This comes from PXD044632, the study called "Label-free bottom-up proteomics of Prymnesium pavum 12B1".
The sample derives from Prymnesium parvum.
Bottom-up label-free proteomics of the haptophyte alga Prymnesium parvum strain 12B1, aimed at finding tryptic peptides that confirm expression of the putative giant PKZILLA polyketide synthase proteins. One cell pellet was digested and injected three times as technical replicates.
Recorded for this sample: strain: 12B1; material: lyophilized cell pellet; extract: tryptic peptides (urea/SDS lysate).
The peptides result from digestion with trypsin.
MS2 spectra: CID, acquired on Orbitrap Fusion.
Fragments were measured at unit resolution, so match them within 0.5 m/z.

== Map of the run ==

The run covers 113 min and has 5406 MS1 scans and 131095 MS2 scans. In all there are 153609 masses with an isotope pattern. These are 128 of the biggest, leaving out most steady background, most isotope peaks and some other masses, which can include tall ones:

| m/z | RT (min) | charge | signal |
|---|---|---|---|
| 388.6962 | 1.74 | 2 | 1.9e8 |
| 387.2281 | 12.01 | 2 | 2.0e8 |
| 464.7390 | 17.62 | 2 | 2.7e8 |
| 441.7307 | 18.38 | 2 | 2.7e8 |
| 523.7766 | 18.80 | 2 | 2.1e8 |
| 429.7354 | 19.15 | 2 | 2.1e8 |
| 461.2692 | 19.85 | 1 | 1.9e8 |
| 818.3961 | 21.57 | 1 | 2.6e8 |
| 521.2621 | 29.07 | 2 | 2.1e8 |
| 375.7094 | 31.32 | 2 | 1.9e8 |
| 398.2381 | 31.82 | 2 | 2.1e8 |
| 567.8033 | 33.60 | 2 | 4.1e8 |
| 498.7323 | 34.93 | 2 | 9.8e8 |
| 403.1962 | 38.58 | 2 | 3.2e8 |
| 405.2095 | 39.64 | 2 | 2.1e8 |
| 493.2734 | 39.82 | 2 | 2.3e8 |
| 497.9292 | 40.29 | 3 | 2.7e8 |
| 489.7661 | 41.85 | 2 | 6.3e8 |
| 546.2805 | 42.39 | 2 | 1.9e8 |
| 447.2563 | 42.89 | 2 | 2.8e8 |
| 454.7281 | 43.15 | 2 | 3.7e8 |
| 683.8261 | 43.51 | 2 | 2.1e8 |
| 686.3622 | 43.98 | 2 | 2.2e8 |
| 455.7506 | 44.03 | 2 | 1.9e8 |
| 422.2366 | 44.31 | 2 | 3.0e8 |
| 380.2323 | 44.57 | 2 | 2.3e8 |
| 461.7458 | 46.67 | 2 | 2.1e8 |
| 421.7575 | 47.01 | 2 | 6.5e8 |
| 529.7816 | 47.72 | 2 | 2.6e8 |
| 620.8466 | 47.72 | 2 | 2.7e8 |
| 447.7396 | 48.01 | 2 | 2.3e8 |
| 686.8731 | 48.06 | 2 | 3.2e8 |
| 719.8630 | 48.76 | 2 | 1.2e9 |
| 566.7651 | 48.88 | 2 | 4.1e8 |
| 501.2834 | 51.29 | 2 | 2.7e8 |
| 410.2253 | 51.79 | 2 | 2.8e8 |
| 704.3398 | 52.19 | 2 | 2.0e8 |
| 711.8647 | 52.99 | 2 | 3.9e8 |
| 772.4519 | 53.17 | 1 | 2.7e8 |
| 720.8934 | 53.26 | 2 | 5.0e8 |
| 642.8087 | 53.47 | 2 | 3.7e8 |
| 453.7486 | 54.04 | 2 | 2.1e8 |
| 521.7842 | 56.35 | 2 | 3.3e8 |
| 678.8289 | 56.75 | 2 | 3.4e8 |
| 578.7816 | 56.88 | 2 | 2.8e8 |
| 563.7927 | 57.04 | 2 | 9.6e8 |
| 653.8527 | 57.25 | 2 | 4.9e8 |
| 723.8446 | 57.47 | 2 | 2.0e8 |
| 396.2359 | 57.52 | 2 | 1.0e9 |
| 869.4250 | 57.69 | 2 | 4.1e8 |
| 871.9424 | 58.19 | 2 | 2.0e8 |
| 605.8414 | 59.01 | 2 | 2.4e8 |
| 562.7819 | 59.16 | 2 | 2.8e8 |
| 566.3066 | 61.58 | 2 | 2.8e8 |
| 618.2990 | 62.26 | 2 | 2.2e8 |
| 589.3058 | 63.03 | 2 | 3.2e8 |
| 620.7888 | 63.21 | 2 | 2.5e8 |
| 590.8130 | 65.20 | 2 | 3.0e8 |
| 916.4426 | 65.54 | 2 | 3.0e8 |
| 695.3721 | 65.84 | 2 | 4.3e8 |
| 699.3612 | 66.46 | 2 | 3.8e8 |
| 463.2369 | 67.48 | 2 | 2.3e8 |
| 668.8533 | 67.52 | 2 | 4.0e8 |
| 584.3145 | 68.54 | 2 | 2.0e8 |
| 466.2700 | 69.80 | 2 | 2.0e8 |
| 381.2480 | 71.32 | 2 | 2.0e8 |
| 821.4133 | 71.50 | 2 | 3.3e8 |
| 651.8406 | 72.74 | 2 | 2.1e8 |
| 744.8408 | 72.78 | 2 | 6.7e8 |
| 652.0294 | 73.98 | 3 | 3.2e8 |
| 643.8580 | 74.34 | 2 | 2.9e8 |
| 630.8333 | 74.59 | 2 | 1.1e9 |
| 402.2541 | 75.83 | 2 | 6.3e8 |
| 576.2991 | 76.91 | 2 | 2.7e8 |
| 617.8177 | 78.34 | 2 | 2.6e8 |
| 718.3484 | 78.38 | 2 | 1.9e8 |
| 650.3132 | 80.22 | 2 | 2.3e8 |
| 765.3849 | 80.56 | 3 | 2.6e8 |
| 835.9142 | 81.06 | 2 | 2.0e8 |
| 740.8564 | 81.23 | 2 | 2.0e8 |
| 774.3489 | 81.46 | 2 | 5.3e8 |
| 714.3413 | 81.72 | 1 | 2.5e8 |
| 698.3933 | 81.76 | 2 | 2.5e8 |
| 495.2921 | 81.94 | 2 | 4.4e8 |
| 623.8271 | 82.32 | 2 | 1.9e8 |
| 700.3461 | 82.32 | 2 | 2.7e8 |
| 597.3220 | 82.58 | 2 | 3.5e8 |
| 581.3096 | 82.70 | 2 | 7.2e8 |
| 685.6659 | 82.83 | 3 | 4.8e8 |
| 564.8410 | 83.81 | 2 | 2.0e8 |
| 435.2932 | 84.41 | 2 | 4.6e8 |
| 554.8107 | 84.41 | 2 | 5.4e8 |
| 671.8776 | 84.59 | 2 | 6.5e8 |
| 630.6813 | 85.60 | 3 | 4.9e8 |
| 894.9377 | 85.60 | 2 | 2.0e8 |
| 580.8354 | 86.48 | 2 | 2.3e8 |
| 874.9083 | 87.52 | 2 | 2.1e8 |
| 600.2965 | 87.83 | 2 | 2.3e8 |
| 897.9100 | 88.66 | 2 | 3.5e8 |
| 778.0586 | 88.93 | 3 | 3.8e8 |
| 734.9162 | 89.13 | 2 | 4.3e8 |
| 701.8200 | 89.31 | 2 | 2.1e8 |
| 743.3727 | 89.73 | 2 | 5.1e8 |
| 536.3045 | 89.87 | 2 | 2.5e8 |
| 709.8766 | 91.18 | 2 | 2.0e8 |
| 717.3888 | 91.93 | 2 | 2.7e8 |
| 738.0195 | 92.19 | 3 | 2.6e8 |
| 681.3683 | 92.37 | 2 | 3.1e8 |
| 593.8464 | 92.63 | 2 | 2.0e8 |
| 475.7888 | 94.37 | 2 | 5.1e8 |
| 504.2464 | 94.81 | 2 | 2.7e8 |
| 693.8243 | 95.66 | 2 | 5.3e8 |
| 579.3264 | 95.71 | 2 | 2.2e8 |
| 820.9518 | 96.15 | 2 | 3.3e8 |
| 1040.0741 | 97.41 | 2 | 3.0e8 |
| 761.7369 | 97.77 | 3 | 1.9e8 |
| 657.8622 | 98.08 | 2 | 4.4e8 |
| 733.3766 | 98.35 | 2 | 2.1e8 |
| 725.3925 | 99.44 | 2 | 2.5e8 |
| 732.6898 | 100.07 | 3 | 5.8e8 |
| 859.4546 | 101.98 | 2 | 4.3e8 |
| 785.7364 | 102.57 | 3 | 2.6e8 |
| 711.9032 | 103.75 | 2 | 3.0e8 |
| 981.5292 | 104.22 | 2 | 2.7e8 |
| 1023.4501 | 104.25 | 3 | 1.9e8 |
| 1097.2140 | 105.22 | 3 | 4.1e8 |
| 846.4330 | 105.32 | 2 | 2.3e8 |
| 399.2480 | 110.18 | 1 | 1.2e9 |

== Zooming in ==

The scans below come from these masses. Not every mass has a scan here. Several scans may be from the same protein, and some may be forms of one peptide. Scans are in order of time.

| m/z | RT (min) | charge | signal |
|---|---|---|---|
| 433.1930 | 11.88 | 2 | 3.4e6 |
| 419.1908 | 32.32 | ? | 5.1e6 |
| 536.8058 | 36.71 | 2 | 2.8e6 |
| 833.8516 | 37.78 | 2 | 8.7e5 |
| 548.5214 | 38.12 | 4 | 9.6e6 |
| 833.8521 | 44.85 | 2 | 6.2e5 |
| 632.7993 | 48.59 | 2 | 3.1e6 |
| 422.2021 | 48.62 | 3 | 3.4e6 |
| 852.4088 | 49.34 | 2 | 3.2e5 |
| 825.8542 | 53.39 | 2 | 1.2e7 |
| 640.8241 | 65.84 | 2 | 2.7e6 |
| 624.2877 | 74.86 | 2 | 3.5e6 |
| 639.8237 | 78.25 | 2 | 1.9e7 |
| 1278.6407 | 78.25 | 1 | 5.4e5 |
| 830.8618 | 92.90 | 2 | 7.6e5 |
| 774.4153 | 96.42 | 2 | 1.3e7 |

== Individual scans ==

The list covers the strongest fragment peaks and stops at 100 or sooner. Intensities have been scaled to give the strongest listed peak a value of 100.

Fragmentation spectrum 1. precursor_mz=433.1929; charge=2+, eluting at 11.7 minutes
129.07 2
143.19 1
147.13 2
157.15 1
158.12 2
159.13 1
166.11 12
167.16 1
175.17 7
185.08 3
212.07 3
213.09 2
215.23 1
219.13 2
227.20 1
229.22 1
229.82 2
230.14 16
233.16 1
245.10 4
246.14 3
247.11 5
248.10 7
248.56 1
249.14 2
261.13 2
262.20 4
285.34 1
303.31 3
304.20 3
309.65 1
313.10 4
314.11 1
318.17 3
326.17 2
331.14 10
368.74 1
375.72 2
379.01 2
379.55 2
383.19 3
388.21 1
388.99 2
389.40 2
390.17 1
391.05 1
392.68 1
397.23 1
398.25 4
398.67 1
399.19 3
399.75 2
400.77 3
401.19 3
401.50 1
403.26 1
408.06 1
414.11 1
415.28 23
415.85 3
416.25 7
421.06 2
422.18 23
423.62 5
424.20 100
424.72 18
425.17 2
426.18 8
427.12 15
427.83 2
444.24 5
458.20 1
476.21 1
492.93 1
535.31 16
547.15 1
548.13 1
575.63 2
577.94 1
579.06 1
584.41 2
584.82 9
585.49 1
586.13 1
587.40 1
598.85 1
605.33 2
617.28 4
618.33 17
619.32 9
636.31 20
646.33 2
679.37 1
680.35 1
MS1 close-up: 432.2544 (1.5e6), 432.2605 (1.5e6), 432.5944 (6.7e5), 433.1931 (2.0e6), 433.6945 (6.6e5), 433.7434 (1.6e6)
Candidates:
1. DNTIC[Carbamidomethyl]SR [0.99]
Explained peaks: y(1)-NH3+ 158.12, y(1)+ 175.17, b(2)-H2O+ 212.07, b(2)+ 230.14, y(2)-NH3+ 245.10, y(2)+ 262.20, b(3)-H2O+ 313.10, b(3)+ 331.14, y(6)++ 375.72, y(3)+ 422.18, precursor-H2O++ 424.20, b(4)-H2O+ 426.18, b(4)-NH3+ 427.12, b(4)+ 444.24, y(4)+ 535.31, y(5)-H2O+ 618.33, y(5)+ 636.31

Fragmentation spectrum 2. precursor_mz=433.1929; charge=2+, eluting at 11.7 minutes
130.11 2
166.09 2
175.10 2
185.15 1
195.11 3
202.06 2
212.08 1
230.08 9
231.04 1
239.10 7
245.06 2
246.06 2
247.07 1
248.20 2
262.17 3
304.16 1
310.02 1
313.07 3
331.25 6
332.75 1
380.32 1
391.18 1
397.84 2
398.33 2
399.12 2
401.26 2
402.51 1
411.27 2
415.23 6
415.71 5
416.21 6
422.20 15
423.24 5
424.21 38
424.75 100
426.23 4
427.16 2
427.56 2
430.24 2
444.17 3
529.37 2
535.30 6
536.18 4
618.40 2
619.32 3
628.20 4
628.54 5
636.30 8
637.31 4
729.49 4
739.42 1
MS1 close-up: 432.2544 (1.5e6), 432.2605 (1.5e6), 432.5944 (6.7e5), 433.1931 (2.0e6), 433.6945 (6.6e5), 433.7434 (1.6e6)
The same precursor as scan 1 and at about the same time. Recurring here: that scan's b(2)+, b(3)+, b(4)+, y(1)+, y(2)+, y(3)+, y(4)+ and y(5)+.
Candidates:
1. DNTIC[Carbamidomethyl]SR [0.99]
Explained peaks: y(1)+ 175.10, b(2)+ 230.08, y(2)+ 262.17, b(3)-H2O+ 313.07, b(3)+ 331.25, y(3)+ 422.20, y(3)+ isotope 423.24, precursor-H2O++ 424.21, b(4)-H2O+ 426.23, b(4)+ 444.17, y(4)+ 535.30, y(5)-H2O+ 618.40, y(5)-NH3+ 619.32, y(5)+ 636.30, y(5)+ isotope 637.31

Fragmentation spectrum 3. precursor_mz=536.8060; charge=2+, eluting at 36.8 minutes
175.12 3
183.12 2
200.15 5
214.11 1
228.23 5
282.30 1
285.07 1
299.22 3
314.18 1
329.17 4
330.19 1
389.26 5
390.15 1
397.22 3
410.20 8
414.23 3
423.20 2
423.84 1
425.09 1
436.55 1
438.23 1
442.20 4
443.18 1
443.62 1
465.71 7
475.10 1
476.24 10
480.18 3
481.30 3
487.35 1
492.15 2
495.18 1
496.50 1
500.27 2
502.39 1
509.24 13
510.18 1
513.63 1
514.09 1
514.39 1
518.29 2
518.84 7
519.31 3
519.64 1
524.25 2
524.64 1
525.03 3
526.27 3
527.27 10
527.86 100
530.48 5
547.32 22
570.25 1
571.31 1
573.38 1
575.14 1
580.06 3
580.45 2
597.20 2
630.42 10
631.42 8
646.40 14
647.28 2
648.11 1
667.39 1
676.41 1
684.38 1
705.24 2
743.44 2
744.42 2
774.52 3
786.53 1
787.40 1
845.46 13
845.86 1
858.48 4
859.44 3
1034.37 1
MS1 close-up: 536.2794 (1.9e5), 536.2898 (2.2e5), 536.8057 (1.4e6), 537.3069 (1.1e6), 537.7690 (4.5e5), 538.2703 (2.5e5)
Candidates:
1. QVAQVASTIR [0.99]
Explained peaks: y(1)+ 175.12, a(2)+ 200.15, b(2)+ 228.23, b(3)+ 299.22, y(3)+ 389.26, y(3)+ isotope 390.15, b(4)-NH3+ 410.20, y(8)-H2O++ 414.23, y(8)++ 423.20, y(4)+ 476.24, b(5)-NH3+ 509.24, b(5)-NH3+ isotope 510.18, b(5)+ 526.27, precursor-H2O++ 527.86, y(5)+ 547.32, y(6)+ 646.40, y(6)+ isotope 647.28, y(7)+ 774.52, y(8)+ 845.46

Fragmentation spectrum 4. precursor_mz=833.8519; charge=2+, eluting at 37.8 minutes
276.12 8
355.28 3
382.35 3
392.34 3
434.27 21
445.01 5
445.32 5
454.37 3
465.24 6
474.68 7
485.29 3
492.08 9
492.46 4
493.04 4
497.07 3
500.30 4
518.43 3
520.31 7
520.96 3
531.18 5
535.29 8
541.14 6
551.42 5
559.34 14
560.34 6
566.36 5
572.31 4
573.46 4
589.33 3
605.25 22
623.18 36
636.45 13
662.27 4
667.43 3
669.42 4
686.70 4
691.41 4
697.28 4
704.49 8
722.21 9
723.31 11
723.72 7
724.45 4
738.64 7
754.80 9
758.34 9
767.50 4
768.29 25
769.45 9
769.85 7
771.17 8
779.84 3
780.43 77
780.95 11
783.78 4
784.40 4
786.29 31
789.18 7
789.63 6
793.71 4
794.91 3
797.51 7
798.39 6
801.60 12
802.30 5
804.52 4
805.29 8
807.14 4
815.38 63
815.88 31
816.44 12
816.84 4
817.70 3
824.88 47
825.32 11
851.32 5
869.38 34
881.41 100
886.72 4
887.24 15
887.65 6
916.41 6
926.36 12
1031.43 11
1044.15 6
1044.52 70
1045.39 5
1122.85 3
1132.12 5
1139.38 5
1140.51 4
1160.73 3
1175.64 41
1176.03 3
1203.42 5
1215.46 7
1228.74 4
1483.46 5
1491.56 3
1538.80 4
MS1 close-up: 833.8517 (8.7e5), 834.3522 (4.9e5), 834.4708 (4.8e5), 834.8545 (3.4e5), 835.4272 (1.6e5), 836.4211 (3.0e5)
Candidates:
1. GTDM[Oxidation]AMYTGSTTGTTR [0.99]
Explained peaks: y(2)+ 276.12, y(4)+ 434.27, b(5)+ 492.08, y(5)+ 535.29, b(6)-H2O+ 605.25, b(6)+ 623.18, y(6)+ 636.45, y(7)+ 723.31, y(14)++ 754.80, a(7)+ 758.34, b(7)-H2O+ 768.29, b(7)-H2O+ isotope 769.45, y(8)+ 780.43, b(7)+ 786.29, precursor-H2O++ 824.88, b(8)-H2O+ 869.38, y(9)+ 881.41, b(8)+ 887.24, b(9)-H2O+ 926.36, b(10)+ 1031.43, y(10)+ 1044.52, y(10)+ isotope 1045.39, y(11)+ 1175.64, b(12)-H2O+ 1215.46, y(14)-NH3+ 1491.56

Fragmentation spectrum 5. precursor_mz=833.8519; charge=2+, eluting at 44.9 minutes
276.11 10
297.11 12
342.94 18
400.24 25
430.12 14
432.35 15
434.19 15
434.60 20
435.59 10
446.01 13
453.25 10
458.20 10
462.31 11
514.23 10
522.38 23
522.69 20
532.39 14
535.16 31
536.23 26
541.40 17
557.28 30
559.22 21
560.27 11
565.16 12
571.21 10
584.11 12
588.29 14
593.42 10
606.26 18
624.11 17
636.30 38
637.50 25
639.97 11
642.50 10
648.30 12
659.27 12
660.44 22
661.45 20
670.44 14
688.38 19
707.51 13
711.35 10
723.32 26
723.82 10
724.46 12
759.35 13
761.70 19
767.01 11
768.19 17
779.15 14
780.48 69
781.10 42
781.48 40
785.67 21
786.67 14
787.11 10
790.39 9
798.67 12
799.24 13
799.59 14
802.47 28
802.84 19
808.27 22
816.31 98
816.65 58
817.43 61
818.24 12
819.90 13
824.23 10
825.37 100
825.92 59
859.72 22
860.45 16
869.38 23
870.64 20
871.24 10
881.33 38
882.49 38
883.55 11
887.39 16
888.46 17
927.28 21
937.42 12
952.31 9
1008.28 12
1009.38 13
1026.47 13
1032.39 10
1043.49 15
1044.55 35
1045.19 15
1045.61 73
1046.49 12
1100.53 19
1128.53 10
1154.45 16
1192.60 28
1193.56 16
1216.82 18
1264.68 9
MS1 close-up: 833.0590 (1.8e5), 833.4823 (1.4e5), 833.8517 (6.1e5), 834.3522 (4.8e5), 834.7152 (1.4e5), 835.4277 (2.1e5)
The same precursor as scan 4, but 7 min later. A modification may sit on another residue here, which would move the fragments between the two sites. Recurring here: scan 4's y(2)+, y(4)+, y(5)+, y(6)+, y(7)+, y(8)+, y(9)+ and y(10)+.
Candidates:
1. GTDMAM[Oxidation]YTGSTTGTTR [0.90]
2. GTDM[Oxidation]AMYTGSTTGTTR [0.10]
Too few site-determining ions to place the modification firmly.
Explained peaks (best match): y(2)+ 276.11, y(4)+ 434.19, b(5)-H2O+ 458.20, y(5)+ 535.16, y(6)+ 636.30, y(7)+ 723.32, b(7)-H2O+ 768.19, y(8)+ 780.48, b(8)-H2O+ 869.38, y(9)+ 881.33, b(8)+ 887.39, y(10)+ 1044.55

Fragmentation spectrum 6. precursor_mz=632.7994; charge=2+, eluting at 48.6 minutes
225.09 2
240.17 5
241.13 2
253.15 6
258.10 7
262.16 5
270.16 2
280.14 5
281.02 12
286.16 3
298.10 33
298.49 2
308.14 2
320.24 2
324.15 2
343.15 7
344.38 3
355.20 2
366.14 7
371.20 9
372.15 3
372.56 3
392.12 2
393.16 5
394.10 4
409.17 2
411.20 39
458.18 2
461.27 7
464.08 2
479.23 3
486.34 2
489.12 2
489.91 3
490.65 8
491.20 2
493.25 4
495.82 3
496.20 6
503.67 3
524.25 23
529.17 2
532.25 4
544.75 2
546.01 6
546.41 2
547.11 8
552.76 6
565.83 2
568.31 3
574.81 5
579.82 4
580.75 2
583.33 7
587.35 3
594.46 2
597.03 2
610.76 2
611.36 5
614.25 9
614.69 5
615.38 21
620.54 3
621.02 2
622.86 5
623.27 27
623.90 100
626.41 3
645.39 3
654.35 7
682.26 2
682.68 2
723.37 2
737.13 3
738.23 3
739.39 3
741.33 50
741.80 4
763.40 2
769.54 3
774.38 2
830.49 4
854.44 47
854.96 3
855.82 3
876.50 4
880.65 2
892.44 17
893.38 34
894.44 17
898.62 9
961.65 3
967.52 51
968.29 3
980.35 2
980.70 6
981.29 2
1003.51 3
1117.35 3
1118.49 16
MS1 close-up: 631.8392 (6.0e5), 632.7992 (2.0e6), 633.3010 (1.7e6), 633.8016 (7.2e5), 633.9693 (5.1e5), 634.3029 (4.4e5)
Candidates:
1. C[Carbamidomethyl]HLISASSFDK [0.99]
Explained peaks: y(2)+ 262.16, a(2)+ 270.16, b(2)-H2O+ 280.14, b(2)+ 298.10, y(7)++ 371.20, b(3)-H2O+ 393.16, y(3)+ 409.17, b(3)+ 411.20, y(4)-NH3+ 479.23, b(4)+ 524.25, b(5)+ 611.36, precursor-H2O++ 623.90, b(6)+ 682.26, y(7)-H2O+ 723.37, y(7)+ 741.33, y(8)+ 854.44, y(9)+ 967.52, b(9)+ 1003.51, b(10)+ 1118.49

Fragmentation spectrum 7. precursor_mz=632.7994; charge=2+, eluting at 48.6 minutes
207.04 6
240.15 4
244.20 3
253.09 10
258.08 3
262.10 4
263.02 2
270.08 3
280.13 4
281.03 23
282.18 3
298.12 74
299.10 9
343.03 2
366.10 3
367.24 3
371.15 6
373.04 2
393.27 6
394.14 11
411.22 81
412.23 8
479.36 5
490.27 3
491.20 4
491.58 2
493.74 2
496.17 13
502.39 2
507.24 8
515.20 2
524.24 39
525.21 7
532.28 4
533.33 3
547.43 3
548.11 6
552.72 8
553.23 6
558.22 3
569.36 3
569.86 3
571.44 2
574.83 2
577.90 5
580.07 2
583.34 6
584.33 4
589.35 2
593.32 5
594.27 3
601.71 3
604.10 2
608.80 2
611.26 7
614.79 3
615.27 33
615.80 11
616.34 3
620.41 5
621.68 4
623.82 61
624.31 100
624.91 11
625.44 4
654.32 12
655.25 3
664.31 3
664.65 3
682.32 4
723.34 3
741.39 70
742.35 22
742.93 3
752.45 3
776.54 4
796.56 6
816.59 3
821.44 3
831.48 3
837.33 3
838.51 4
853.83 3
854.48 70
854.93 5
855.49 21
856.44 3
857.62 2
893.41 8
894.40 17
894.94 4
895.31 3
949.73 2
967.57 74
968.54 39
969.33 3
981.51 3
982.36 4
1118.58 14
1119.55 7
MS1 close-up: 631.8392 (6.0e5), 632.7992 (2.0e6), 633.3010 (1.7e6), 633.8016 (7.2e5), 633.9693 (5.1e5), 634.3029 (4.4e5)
The same precursor as scan 6 and at about the same time. The peaks in common include scan 6's b(4)+, b(5)+, b(6)+, b(10)+, y(2)+, y(7)+, y(8)+ and y(9)+.
Candidates:
1. C[Carbamidomethyl]HLISASSFDK [0.99]
Explained peaks: y(2)-H2O+ 244.20, y(2)+ 262.10, a(2)+ 270.08, b(2)-H2O+ 280.13, b(2)+ 298.12, b(3)-H2O+ 393.27, b(3)+ 411.22, b(3)+ isotope 412.23, y(4)+ 496.17, b(4)+ 524.24, b(4)+ isotope 525.21, b(5)-H2O+ 593.32, b(5)-H2O+ isotope 594.27, b(5)+ 611.26, precursor-H2O++ 623.82, y(6)+ 654.32, y(6)+ isotope 655.25, b(6)-H2O+ 664.31, b(6)+ 682.32, y(7)-H2O+ 723.34, y(7)+ 741.39, y(7)+ isotope 742.35, b(8)-H2O+ 838.51, y(8)+ 854.48, b(8)+ 856.44, y(9)+ 967.57, y(9)+ isotope 968.54, b(10)+ 1118.58, b(10)+ isotope 1119.55

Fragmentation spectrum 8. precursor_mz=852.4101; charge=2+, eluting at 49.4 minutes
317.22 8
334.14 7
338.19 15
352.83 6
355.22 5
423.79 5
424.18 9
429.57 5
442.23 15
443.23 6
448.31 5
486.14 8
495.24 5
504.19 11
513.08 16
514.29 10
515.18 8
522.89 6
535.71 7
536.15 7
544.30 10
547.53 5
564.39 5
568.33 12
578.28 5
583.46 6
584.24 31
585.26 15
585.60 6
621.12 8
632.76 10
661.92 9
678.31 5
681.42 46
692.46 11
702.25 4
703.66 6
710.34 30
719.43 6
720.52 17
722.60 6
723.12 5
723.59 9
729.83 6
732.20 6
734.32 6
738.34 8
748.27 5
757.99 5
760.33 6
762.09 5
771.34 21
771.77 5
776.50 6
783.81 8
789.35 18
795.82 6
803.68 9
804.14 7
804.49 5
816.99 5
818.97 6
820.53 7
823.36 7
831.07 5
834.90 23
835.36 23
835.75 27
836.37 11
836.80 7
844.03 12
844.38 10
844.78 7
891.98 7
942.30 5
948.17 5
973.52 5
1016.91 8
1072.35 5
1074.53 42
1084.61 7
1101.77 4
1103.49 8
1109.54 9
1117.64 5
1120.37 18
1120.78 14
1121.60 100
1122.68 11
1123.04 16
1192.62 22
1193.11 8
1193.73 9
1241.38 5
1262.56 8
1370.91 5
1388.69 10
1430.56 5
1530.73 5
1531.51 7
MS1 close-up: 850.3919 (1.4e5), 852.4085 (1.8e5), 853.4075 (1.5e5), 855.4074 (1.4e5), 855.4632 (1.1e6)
Candidates:
1. [Acetyl]-AVASAAAPSTDSSTQAAR [0.99]
Explained peaks: y(3)+ 317.22, b(5)-H2O+ 424.18, b(5)+ 442.23, b(5)+ isotope 443.23, b(6)-H2O+ 495.24, b(6)+ 513.08, b(7)+ 584.24, b(7)+ isotope 585.26, b(8)+ 681.42, y(7)+ 720.52, y(8)+ 835.36, y(11)-NH3+ 1103.49, y(11)+ 1120.37, y(13)+ 1262.56

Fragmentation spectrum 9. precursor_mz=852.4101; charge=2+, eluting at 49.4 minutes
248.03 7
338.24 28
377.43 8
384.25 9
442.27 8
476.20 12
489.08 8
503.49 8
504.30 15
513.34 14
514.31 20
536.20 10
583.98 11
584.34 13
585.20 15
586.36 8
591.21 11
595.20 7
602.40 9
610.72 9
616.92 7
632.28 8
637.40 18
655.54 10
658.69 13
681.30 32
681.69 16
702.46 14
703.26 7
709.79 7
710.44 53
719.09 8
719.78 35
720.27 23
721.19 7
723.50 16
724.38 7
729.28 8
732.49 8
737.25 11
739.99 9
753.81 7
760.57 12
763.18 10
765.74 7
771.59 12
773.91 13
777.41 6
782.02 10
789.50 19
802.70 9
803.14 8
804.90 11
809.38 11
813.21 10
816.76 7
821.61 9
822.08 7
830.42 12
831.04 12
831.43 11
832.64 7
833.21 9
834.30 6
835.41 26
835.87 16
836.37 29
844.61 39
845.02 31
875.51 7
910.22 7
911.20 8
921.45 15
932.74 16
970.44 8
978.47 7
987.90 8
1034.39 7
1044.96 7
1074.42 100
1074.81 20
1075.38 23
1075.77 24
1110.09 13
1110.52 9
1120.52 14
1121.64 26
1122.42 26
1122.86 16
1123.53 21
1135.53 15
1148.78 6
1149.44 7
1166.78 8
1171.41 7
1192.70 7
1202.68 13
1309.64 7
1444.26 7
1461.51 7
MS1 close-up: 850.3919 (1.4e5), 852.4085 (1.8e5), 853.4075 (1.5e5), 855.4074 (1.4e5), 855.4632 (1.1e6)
The same precursor as scan 8 and at about the same time. The peaks in common include scan 8's b(5)+, b(6)+, b(7)+, b(8)+, y(7)+, y(8)+ and y(11)+.
Candidates:
1. [Acetyl]-AVASAAAPSTDSSTQAAR [0.90]
Explained peaks: b(5)+ 442.27, b(6)+ 513.34, b(7)+ 584.34, b(8)+ 681.30, y(7)+ 720.27, y(7)+ isotope 721.19, y(8)+ 835.41, y(11)+ 1120.52

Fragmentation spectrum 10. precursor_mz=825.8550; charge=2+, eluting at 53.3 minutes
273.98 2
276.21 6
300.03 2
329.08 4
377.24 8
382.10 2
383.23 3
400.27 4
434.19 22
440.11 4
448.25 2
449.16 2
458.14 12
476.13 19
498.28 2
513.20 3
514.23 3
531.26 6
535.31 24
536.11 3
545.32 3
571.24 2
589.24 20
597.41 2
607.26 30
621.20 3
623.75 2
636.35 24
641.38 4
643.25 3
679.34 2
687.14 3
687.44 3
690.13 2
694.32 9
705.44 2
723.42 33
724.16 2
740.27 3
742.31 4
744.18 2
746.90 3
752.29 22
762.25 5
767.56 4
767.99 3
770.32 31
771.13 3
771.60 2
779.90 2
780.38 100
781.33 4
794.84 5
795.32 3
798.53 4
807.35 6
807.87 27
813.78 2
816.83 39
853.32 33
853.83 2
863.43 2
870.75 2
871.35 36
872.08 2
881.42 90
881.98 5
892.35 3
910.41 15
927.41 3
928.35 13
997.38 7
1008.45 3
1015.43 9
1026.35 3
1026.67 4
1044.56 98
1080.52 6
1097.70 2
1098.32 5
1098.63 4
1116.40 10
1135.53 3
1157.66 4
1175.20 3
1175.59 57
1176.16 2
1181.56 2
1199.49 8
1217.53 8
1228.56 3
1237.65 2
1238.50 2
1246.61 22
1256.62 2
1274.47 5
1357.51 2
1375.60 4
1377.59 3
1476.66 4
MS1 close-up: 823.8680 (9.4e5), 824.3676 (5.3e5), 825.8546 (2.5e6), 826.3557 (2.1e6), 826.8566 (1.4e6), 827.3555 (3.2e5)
Relative to scan 4, this peptide measures about 15.99 Da lighter. Recurring here: that scan's y(4)+, y(5)+, y(6)+, y(7)+, y(8)+, y(9)+, y(10)+ and y(11)+. Moved by the same mass: scan 4's b(5)+ to 476.13, b(6)+ to 607.26, b(7)+ to 770.32, b(8)+ to 871.35, b(10)+ to 1015.43.
Candidates:
1. GTDMAMYTGSTTGTTR [0.99]
Explained peaks: y(2)+ 276.21, y(4)+ 434.19, a(5)+ 448.25, b(5)-H2O+ 458.14, b(5)+ 476.13, y(5)+ 535.31, y(5)+ isotope 536.11, b(6)-H2O+ 589.24, b(6)+ 607.26, y(6)+ 636.35, y(7)-H2O+ 705.44, y(7)+ 723.42, a(7)+ 742.31, b(7)-H2O+ 752.29, b(7)+ 770.32, b(7)+ isotope 771.13, y(8)+ 780.38, y(8)+ isotope 781.33, precursor-H2O++ 816.83, b(8)-H2O+ 853.32, y(9)-H2O+ 863.43, b(8)+ 871.35, y(9)+ 881.42, b(9)-H2O+ 910.41, b(9)+ 928.35, b(10)-H2O+ 997.38, b(10)+ 1015.43, y(10)+ 1044.56, b(11)+ 1116.40, y(11)+ 1175.59, b(12)-H2O+ 1199.49, b(12)+ 1217.53, y(12)-H2O+ 1228.56, y(12)+ 1246.61, b(13)+ 1274.47, b(14)-H2O+ 1357.51, b(14)+ 1375.60, y(13)+ 1377.59, b(15)+ 1476.66

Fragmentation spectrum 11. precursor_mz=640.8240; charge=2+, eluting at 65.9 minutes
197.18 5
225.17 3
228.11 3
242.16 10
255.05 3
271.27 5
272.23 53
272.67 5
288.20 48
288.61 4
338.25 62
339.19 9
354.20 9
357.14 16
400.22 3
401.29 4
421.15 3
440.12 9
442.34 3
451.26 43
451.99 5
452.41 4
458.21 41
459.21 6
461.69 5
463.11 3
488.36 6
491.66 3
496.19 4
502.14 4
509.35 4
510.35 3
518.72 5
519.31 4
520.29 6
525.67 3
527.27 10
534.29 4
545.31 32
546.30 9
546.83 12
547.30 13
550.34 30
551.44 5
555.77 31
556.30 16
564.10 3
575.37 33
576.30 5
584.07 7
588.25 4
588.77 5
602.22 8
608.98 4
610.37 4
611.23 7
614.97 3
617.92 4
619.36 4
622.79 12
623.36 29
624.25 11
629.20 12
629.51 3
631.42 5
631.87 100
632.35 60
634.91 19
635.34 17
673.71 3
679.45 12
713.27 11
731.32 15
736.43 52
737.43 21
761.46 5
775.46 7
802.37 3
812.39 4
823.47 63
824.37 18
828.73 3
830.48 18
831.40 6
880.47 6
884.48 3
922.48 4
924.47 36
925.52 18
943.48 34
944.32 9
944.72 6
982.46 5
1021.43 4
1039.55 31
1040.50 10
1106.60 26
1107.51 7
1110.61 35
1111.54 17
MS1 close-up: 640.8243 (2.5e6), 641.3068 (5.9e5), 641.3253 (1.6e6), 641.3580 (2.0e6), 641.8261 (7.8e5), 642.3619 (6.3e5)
Candidates:
1. GIADTSGEVLYR [0.99]
Explained peaks: b(3)+ 242.16, y(2)+ 338.25, b(4)+ 357.14, y(3)+ 451.26, b(5)+ 458.21, b(5)+ isotope 459.21, y(9)++ 520.29, b(6)-H2O+ 527.27, b(6)+ 545.31, b(6)+ isotope 546.30, y(10)-H2O++ 546.83, y(4)+ 550.34, y(4)+ isotope 551.44, y(10)++ 555.77, b(7)+ 602.22, precursor-H2O++ 631.87, y(5)+ 679.45, b(8)-H2O+ 713.27, b(8)+ 731.32, y(6)+ 736.43, y(6)+ isotope 737.43, b(9)-H2O+ 812.39, y(7)+ 823.47, y(7)+ isotope 824.37, b(9)+ 830.48, b(9)+ isotope 831.40, y(8)+ 924.47, b(10)+ 943.48, b(10)+ isotope 944.32, y(9)+ 1039.55, y(9)+ isotope 1040.50, b(11)+ 1106.60, b(11)+ isotope 1107.51, y(10)+ 1110.61, y(10)+ isotope 1111.54

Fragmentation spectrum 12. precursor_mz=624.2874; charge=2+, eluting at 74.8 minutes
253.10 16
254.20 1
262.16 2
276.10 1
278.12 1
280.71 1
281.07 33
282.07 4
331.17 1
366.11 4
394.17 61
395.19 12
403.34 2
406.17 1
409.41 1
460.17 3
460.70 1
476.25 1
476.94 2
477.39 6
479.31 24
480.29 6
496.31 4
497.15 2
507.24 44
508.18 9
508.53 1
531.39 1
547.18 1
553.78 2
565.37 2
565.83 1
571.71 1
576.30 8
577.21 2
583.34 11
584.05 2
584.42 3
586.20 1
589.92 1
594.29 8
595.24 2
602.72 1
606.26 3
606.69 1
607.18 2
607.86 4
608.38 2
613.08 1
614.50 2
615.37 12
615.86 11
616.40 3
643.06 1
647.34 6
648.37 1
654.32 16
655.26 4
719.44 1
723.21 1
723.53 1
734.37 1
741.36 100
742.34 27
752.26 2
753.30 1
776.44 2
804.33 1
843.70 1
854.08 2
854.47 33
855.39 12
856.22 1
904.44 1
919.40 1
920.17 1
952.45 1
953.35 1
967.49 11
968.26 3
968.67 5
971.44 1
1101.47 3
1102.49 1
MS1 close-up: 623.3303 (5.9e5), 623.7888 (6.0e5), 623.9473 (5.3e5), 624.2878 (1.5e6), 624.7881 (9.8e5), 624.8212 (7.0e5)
Compared with scan 6, this peptide measures about 17.02 Da lighter. Shared peaks include that scan's y(2)+, y(7)+, y(8)+ and y(9)+. Moved by the same mass: that scan's b(2)+ to 281.07, b(3)+ to 394.17, b(4)+ to 507.24, b(5)+ to 594.29, b(10)+ to 1101.47.
Candidates:
1. C[Pyro-carbamidomethyl]HLISASSFDK [0.75]
2. another sequence or form [0.25]
Explained peaks: a(2)+ 253.10, y(2)+ 262.16, b(2)+ 281.07, a(3)+ 366.11, b(3)+ 394.17, b(3)+ isotope 395.19, a(4)+ 479.31, y(4)+ 496.31, y(4)+ isotope 497.15, b(4)+ 507.24, b(4)+ isotope 508.18, b(5)-H2O+ 576.30, b(5)-H2O+ isotope 577.21, y(5)+ 583.34, b(5)+ 594.29, b(5)+ isotope 595.24, precursor-H2O++ 615.37, b(6)-H2O+ 647.34, b(6)-H2O+ isotope 648.37, y(6)+ 654.32, y(6)+ isotope 655.26, y(7)+ 741.36, y(7)+ isotope 742.34, b(7)+ 752.26, b(7)+ isotope 753.30, y(8)+ 854.47, y(8)+ isotope 855.39, y(9)+ 967.49, b(10)+ 1101.47, b(10)+ isotope 1102.49

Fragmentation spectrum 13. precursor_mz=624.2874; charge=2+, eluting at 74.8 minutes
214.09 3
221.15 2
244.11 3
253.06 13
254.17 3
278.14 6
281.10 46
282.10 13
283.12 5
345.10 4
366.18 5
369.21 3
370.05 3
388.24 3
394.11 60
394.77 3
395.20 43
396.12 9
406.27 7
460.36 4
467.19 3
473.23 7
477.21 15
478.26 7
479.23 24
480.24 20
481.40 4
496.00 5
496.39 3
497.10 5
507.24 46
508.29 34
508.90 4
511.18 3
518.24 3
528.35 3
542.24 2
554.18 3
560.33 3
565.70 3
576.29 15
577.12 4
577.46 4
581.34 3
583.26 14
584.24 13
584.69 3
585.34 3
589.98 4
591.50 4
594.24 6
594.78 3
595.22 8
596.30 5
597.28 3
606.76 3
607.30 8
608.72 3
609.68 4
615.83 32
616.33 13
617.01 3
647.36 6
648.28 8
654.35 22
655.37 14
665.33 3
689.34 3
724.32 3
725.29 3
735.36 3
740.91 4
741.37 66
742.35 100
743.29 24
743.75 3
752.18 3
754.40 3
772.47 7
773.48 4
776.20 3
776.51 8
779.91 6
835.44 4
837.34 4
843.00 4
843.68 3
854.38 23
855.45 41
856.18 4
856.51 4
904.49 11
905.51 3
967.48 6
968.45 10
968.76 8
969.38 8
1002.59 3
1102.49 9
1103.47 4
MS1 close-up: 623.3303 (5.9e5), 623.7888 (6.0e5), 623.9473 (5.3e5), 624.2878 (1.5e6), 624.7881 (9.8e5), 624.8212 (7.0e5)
Against scan 6, this peptide measures about 17.02 Da lighter. Shared peaks include scan 6's y(7)+, y(8)+ and y(9)+. Shifted by that mass: scan 6's b(2)+ to 281.10, b(3)+ to 394.11, b(4)+ to 507.24, b(5)+ to 594.24, b(6)+ to 665.33.
Candidates:
1. C[Pyro-carbamidomethyl]HLISASSFDK [0.75]
2. another sequence or form [0.25]
Explained peaks: y(2)-H2O+ 244.11, a(2)+ 253.06, b(2)+ 281.10, a(3)+ 366.18, b(3)+ 394.11, a(4)+ or y(4)-NH3+ 479.23, y(4)+ 496.39, b(4)+ 507.24, b(5)-H2O+ 576.29, b(5)-H2O+ isotope 577.12, y(5)+ 583.26, b(5)+ 594.24, b(6)-H2O+ 647.36, y(6)+ 654.35, b(6)+ 665.33, y(7)+ 741.37, y(8)+ 854.38, y(9)+ 967.48, b(9)-H2O+ 968.45

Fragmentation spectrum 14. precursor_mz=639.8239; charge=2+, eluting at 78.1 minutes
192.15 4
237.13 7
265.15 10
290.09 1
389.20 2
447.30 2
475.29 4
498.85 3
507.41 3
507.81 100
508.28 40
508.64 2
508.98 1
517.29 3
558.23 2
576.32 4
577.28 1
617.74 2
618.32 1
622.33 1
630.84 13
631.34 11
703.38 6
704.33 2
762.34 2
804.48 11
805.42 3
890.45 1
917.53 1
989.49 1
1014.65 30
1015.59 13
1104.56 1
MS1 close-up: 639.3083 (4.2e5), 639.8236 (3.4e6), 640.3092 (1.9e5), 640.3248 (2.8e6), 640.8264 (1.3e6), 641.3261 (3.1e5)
Candidates:
1. YTPITWQVDR [0.99]
Explained peaks: a(2)+ 237.13, b(2)+ 265.15, y(3)+ 389.20, b(4)+ 475.29, y(8)-H2O++ 498.85, y(8)++ 507.81, y(4)+ 517.29, b(5)+ 576.32, b(5)+ isotope 577.28, precursor-H2O++ 630.84, y(5)+ 703.38, y(5)+ isotope 704.33, y(6)+ 804.48, y(6)+ isotope 805.42, b(7)+ 890.45, b(8)+ 989.49, y(8)+ 1014.65, y(8)+ isotope 1015.59, b(9)+ 1104.56

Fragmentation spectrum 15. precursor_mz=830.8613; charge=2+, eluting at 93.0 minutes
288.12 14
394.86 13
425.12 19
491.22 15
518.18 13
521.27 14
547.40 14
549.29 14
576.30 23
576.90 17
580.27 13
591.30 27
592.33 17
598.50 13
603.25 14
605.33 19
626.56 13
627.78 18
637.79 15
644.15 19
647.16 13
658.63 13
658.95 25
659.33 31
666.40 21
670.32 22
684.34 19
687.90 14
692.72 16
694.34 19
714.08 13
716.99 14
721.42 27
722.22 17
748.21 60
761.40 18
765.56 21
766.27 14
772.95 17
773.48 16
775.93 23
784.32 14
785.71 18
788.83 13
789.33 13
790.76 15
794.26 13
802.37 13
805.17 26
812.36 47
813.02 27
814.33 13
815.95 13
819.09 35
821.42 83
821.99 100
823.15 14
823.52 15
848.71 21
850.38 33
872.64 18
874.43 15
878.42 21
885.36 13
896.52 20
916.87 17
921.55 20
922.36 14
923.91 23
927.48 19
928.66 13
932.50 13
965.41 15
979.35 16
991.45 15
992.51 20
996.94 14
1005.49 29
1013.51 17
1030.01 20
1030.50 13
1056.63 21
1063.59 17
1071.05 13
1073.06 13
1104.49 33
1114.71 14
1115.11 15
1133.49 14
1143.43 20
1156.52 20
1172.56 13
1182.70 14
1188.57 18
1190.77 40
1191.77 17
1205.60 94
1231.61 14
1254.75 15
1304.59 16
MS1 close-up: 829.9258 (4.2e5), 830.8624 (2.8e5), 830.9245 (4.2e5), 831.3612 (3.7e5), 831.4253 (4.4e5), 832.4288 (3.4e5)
Candidates:
1. FANQGSGAYEENNLF [0.90]
Explained peaks: b(5)+ 518.18, b(6)+ 605.33, precursor-H2O++ 821.99, b(9)-H2O+ 878.42, b(9)+ 896.52, y(9)+ 1056.63, y(10)+ 1143.43

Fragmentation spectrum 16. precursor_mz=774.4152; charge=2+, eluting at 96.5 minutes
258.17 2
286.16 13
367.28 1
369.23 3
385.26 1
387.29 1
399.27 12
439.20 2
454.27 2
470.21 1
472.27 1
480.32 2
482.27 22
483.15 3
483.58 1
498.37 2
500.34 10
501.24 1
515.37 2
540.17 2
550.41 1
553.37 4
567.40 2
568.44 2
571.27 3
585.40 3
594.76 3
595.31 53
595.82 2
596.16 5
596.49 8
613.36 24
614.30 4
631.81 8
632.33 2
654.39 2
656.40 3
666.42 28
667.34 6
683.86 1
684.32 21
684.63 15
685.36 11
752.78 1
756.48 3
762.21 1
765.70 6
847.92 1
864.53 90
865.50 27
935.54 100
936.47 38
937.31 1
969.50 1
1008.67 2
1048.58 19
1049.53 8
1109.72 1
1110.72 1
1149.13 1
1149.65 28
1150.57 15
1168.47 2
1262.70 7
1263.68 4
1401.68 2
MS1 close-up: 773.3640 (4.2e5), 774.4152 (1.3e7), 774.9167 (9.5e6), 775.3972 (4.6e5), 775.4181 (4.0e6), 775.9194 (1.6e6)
Candidates:
1. DGIITIAPLNTYEK [0.99]
Explained peaks: b(3)+ 286.16, b(4)+ 399.27, y(3)+ 439.20, b(5)-H2O+ 482.27, b(5)-H2O+ isotope 483.15, b(5)+ 500.34, b(5)+ isotope 501.24, a(6)+ 585.40, b(6)-H2O+ 595.31, b(6)+ 613.36, b(6)+ isotope 614.30, y(11)++ 631.81, y(5)+ 654.39, a(7)+ 656.40, b(7)-H2O+ 666.42, b(7)-H2O+ isotope 667.34, b(7)+ 684.32, y(7)+ 864.53, y(7)+ isotope 865.50, y(8)+ 935.54, y(8)+ isotope 936.47, y(9)+ 1048.58, y(9)+ isotope 1049.53, y(10)+ 1149.65, y(10)+ isotope 1150.57, y(11)+ 1262.70, y(11)+ isotope 1263.68

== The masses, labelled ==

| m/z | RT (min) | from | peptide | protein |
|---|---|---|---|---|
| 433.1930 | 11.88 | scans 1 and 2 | DNTIC[Carbamidomethyl]SR | Uncharacterized protein (A0AB34JUR4) |
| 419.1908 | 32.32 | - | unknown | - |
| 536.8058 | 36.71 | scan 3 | QVAQVASTIR | ABC1 atypical kinase-like domain-containing protein (A0AB34K1K6) |
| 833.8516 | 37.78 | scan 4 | GTDM[Oxidation]AMYTGSTTGTTR | Uncharacterized protein (A0AB34JUR4) |
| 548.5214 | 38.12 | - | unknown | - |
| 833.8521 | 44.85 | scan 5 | GTDMAM[Oxidation]YTGSTTGTTR (site uncertain) | Uncharacterized protein (A0AB34JUR4) |
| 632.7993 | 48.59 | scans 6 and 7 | C[Carbamidomethyl]HLISASSFDK | Uncharacterized protein (A0AB34JUR4) |
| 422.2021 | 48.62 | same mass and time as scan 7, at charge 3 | C[Carbamidomethyl]HLISASSFDK | Uncharacterized protein (A0AB34JUR4) |
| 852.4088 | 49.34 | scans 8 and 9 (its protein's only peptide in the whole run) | [Acetyl]-AVASAAAPSTDSSTQAAR | Ribosomal RNA-processing protein 14/surfeit locus protein 6 C-terminal domain-containing protein (A0AB34JHR5) (rests on one peptide) |
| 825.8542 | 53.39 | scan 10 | GTDMAMYTGSTTGTTR | Uncharacterized protein (A0AB34JUR4) |
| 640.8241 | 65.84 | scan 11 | GIADTSGEVLYR | ABC1 atypical kinase-like domain-containing protein (A0AB34K1K6) |
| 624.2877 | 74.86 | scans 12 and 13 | C[Pyro-carbamidomethyl]HLISASSFDK (uncertain) | Uncharacterized protein (A0AB34JUR4), if the peptide is right |
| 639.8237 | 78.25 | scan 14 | YTPITWQVDR | Uncharacterized protein (A0AB34JUR4) |
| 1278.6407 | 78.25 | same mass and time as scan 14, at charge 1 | YTPITWQVDR | Uncharacterized protein (A0AB34JUR4) |
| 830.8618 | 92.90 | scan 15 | FANQGSGAYEENNLF | ABC1 atypical kinase-like domain-containing protein (A0AB34K1K6) |
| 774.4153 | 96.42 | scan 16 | DGIITIAPLNTYEK | Uncharacterized protein (A0AB34JUR4) |

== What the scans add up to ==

- Scans 1, 2, 4, 5, 6, 7, 10, 14 and 16: 5 peptides of Uncharacterized protein (AB1Y20_020855, A0AB34JUR4). These scans cover residues 487-500, 534-566 and 568-578 of its 616 residues. Scans 12 and 13 may belong here too.
- Scans 3, 11 and 15: 3 peptides of ABC1 atypical kinase-like domain-containing protein (AB1Y20_015467, A0AB34K1K6). These scans cover residues 290-301, 589-598 and 680-694 of its 694 residues.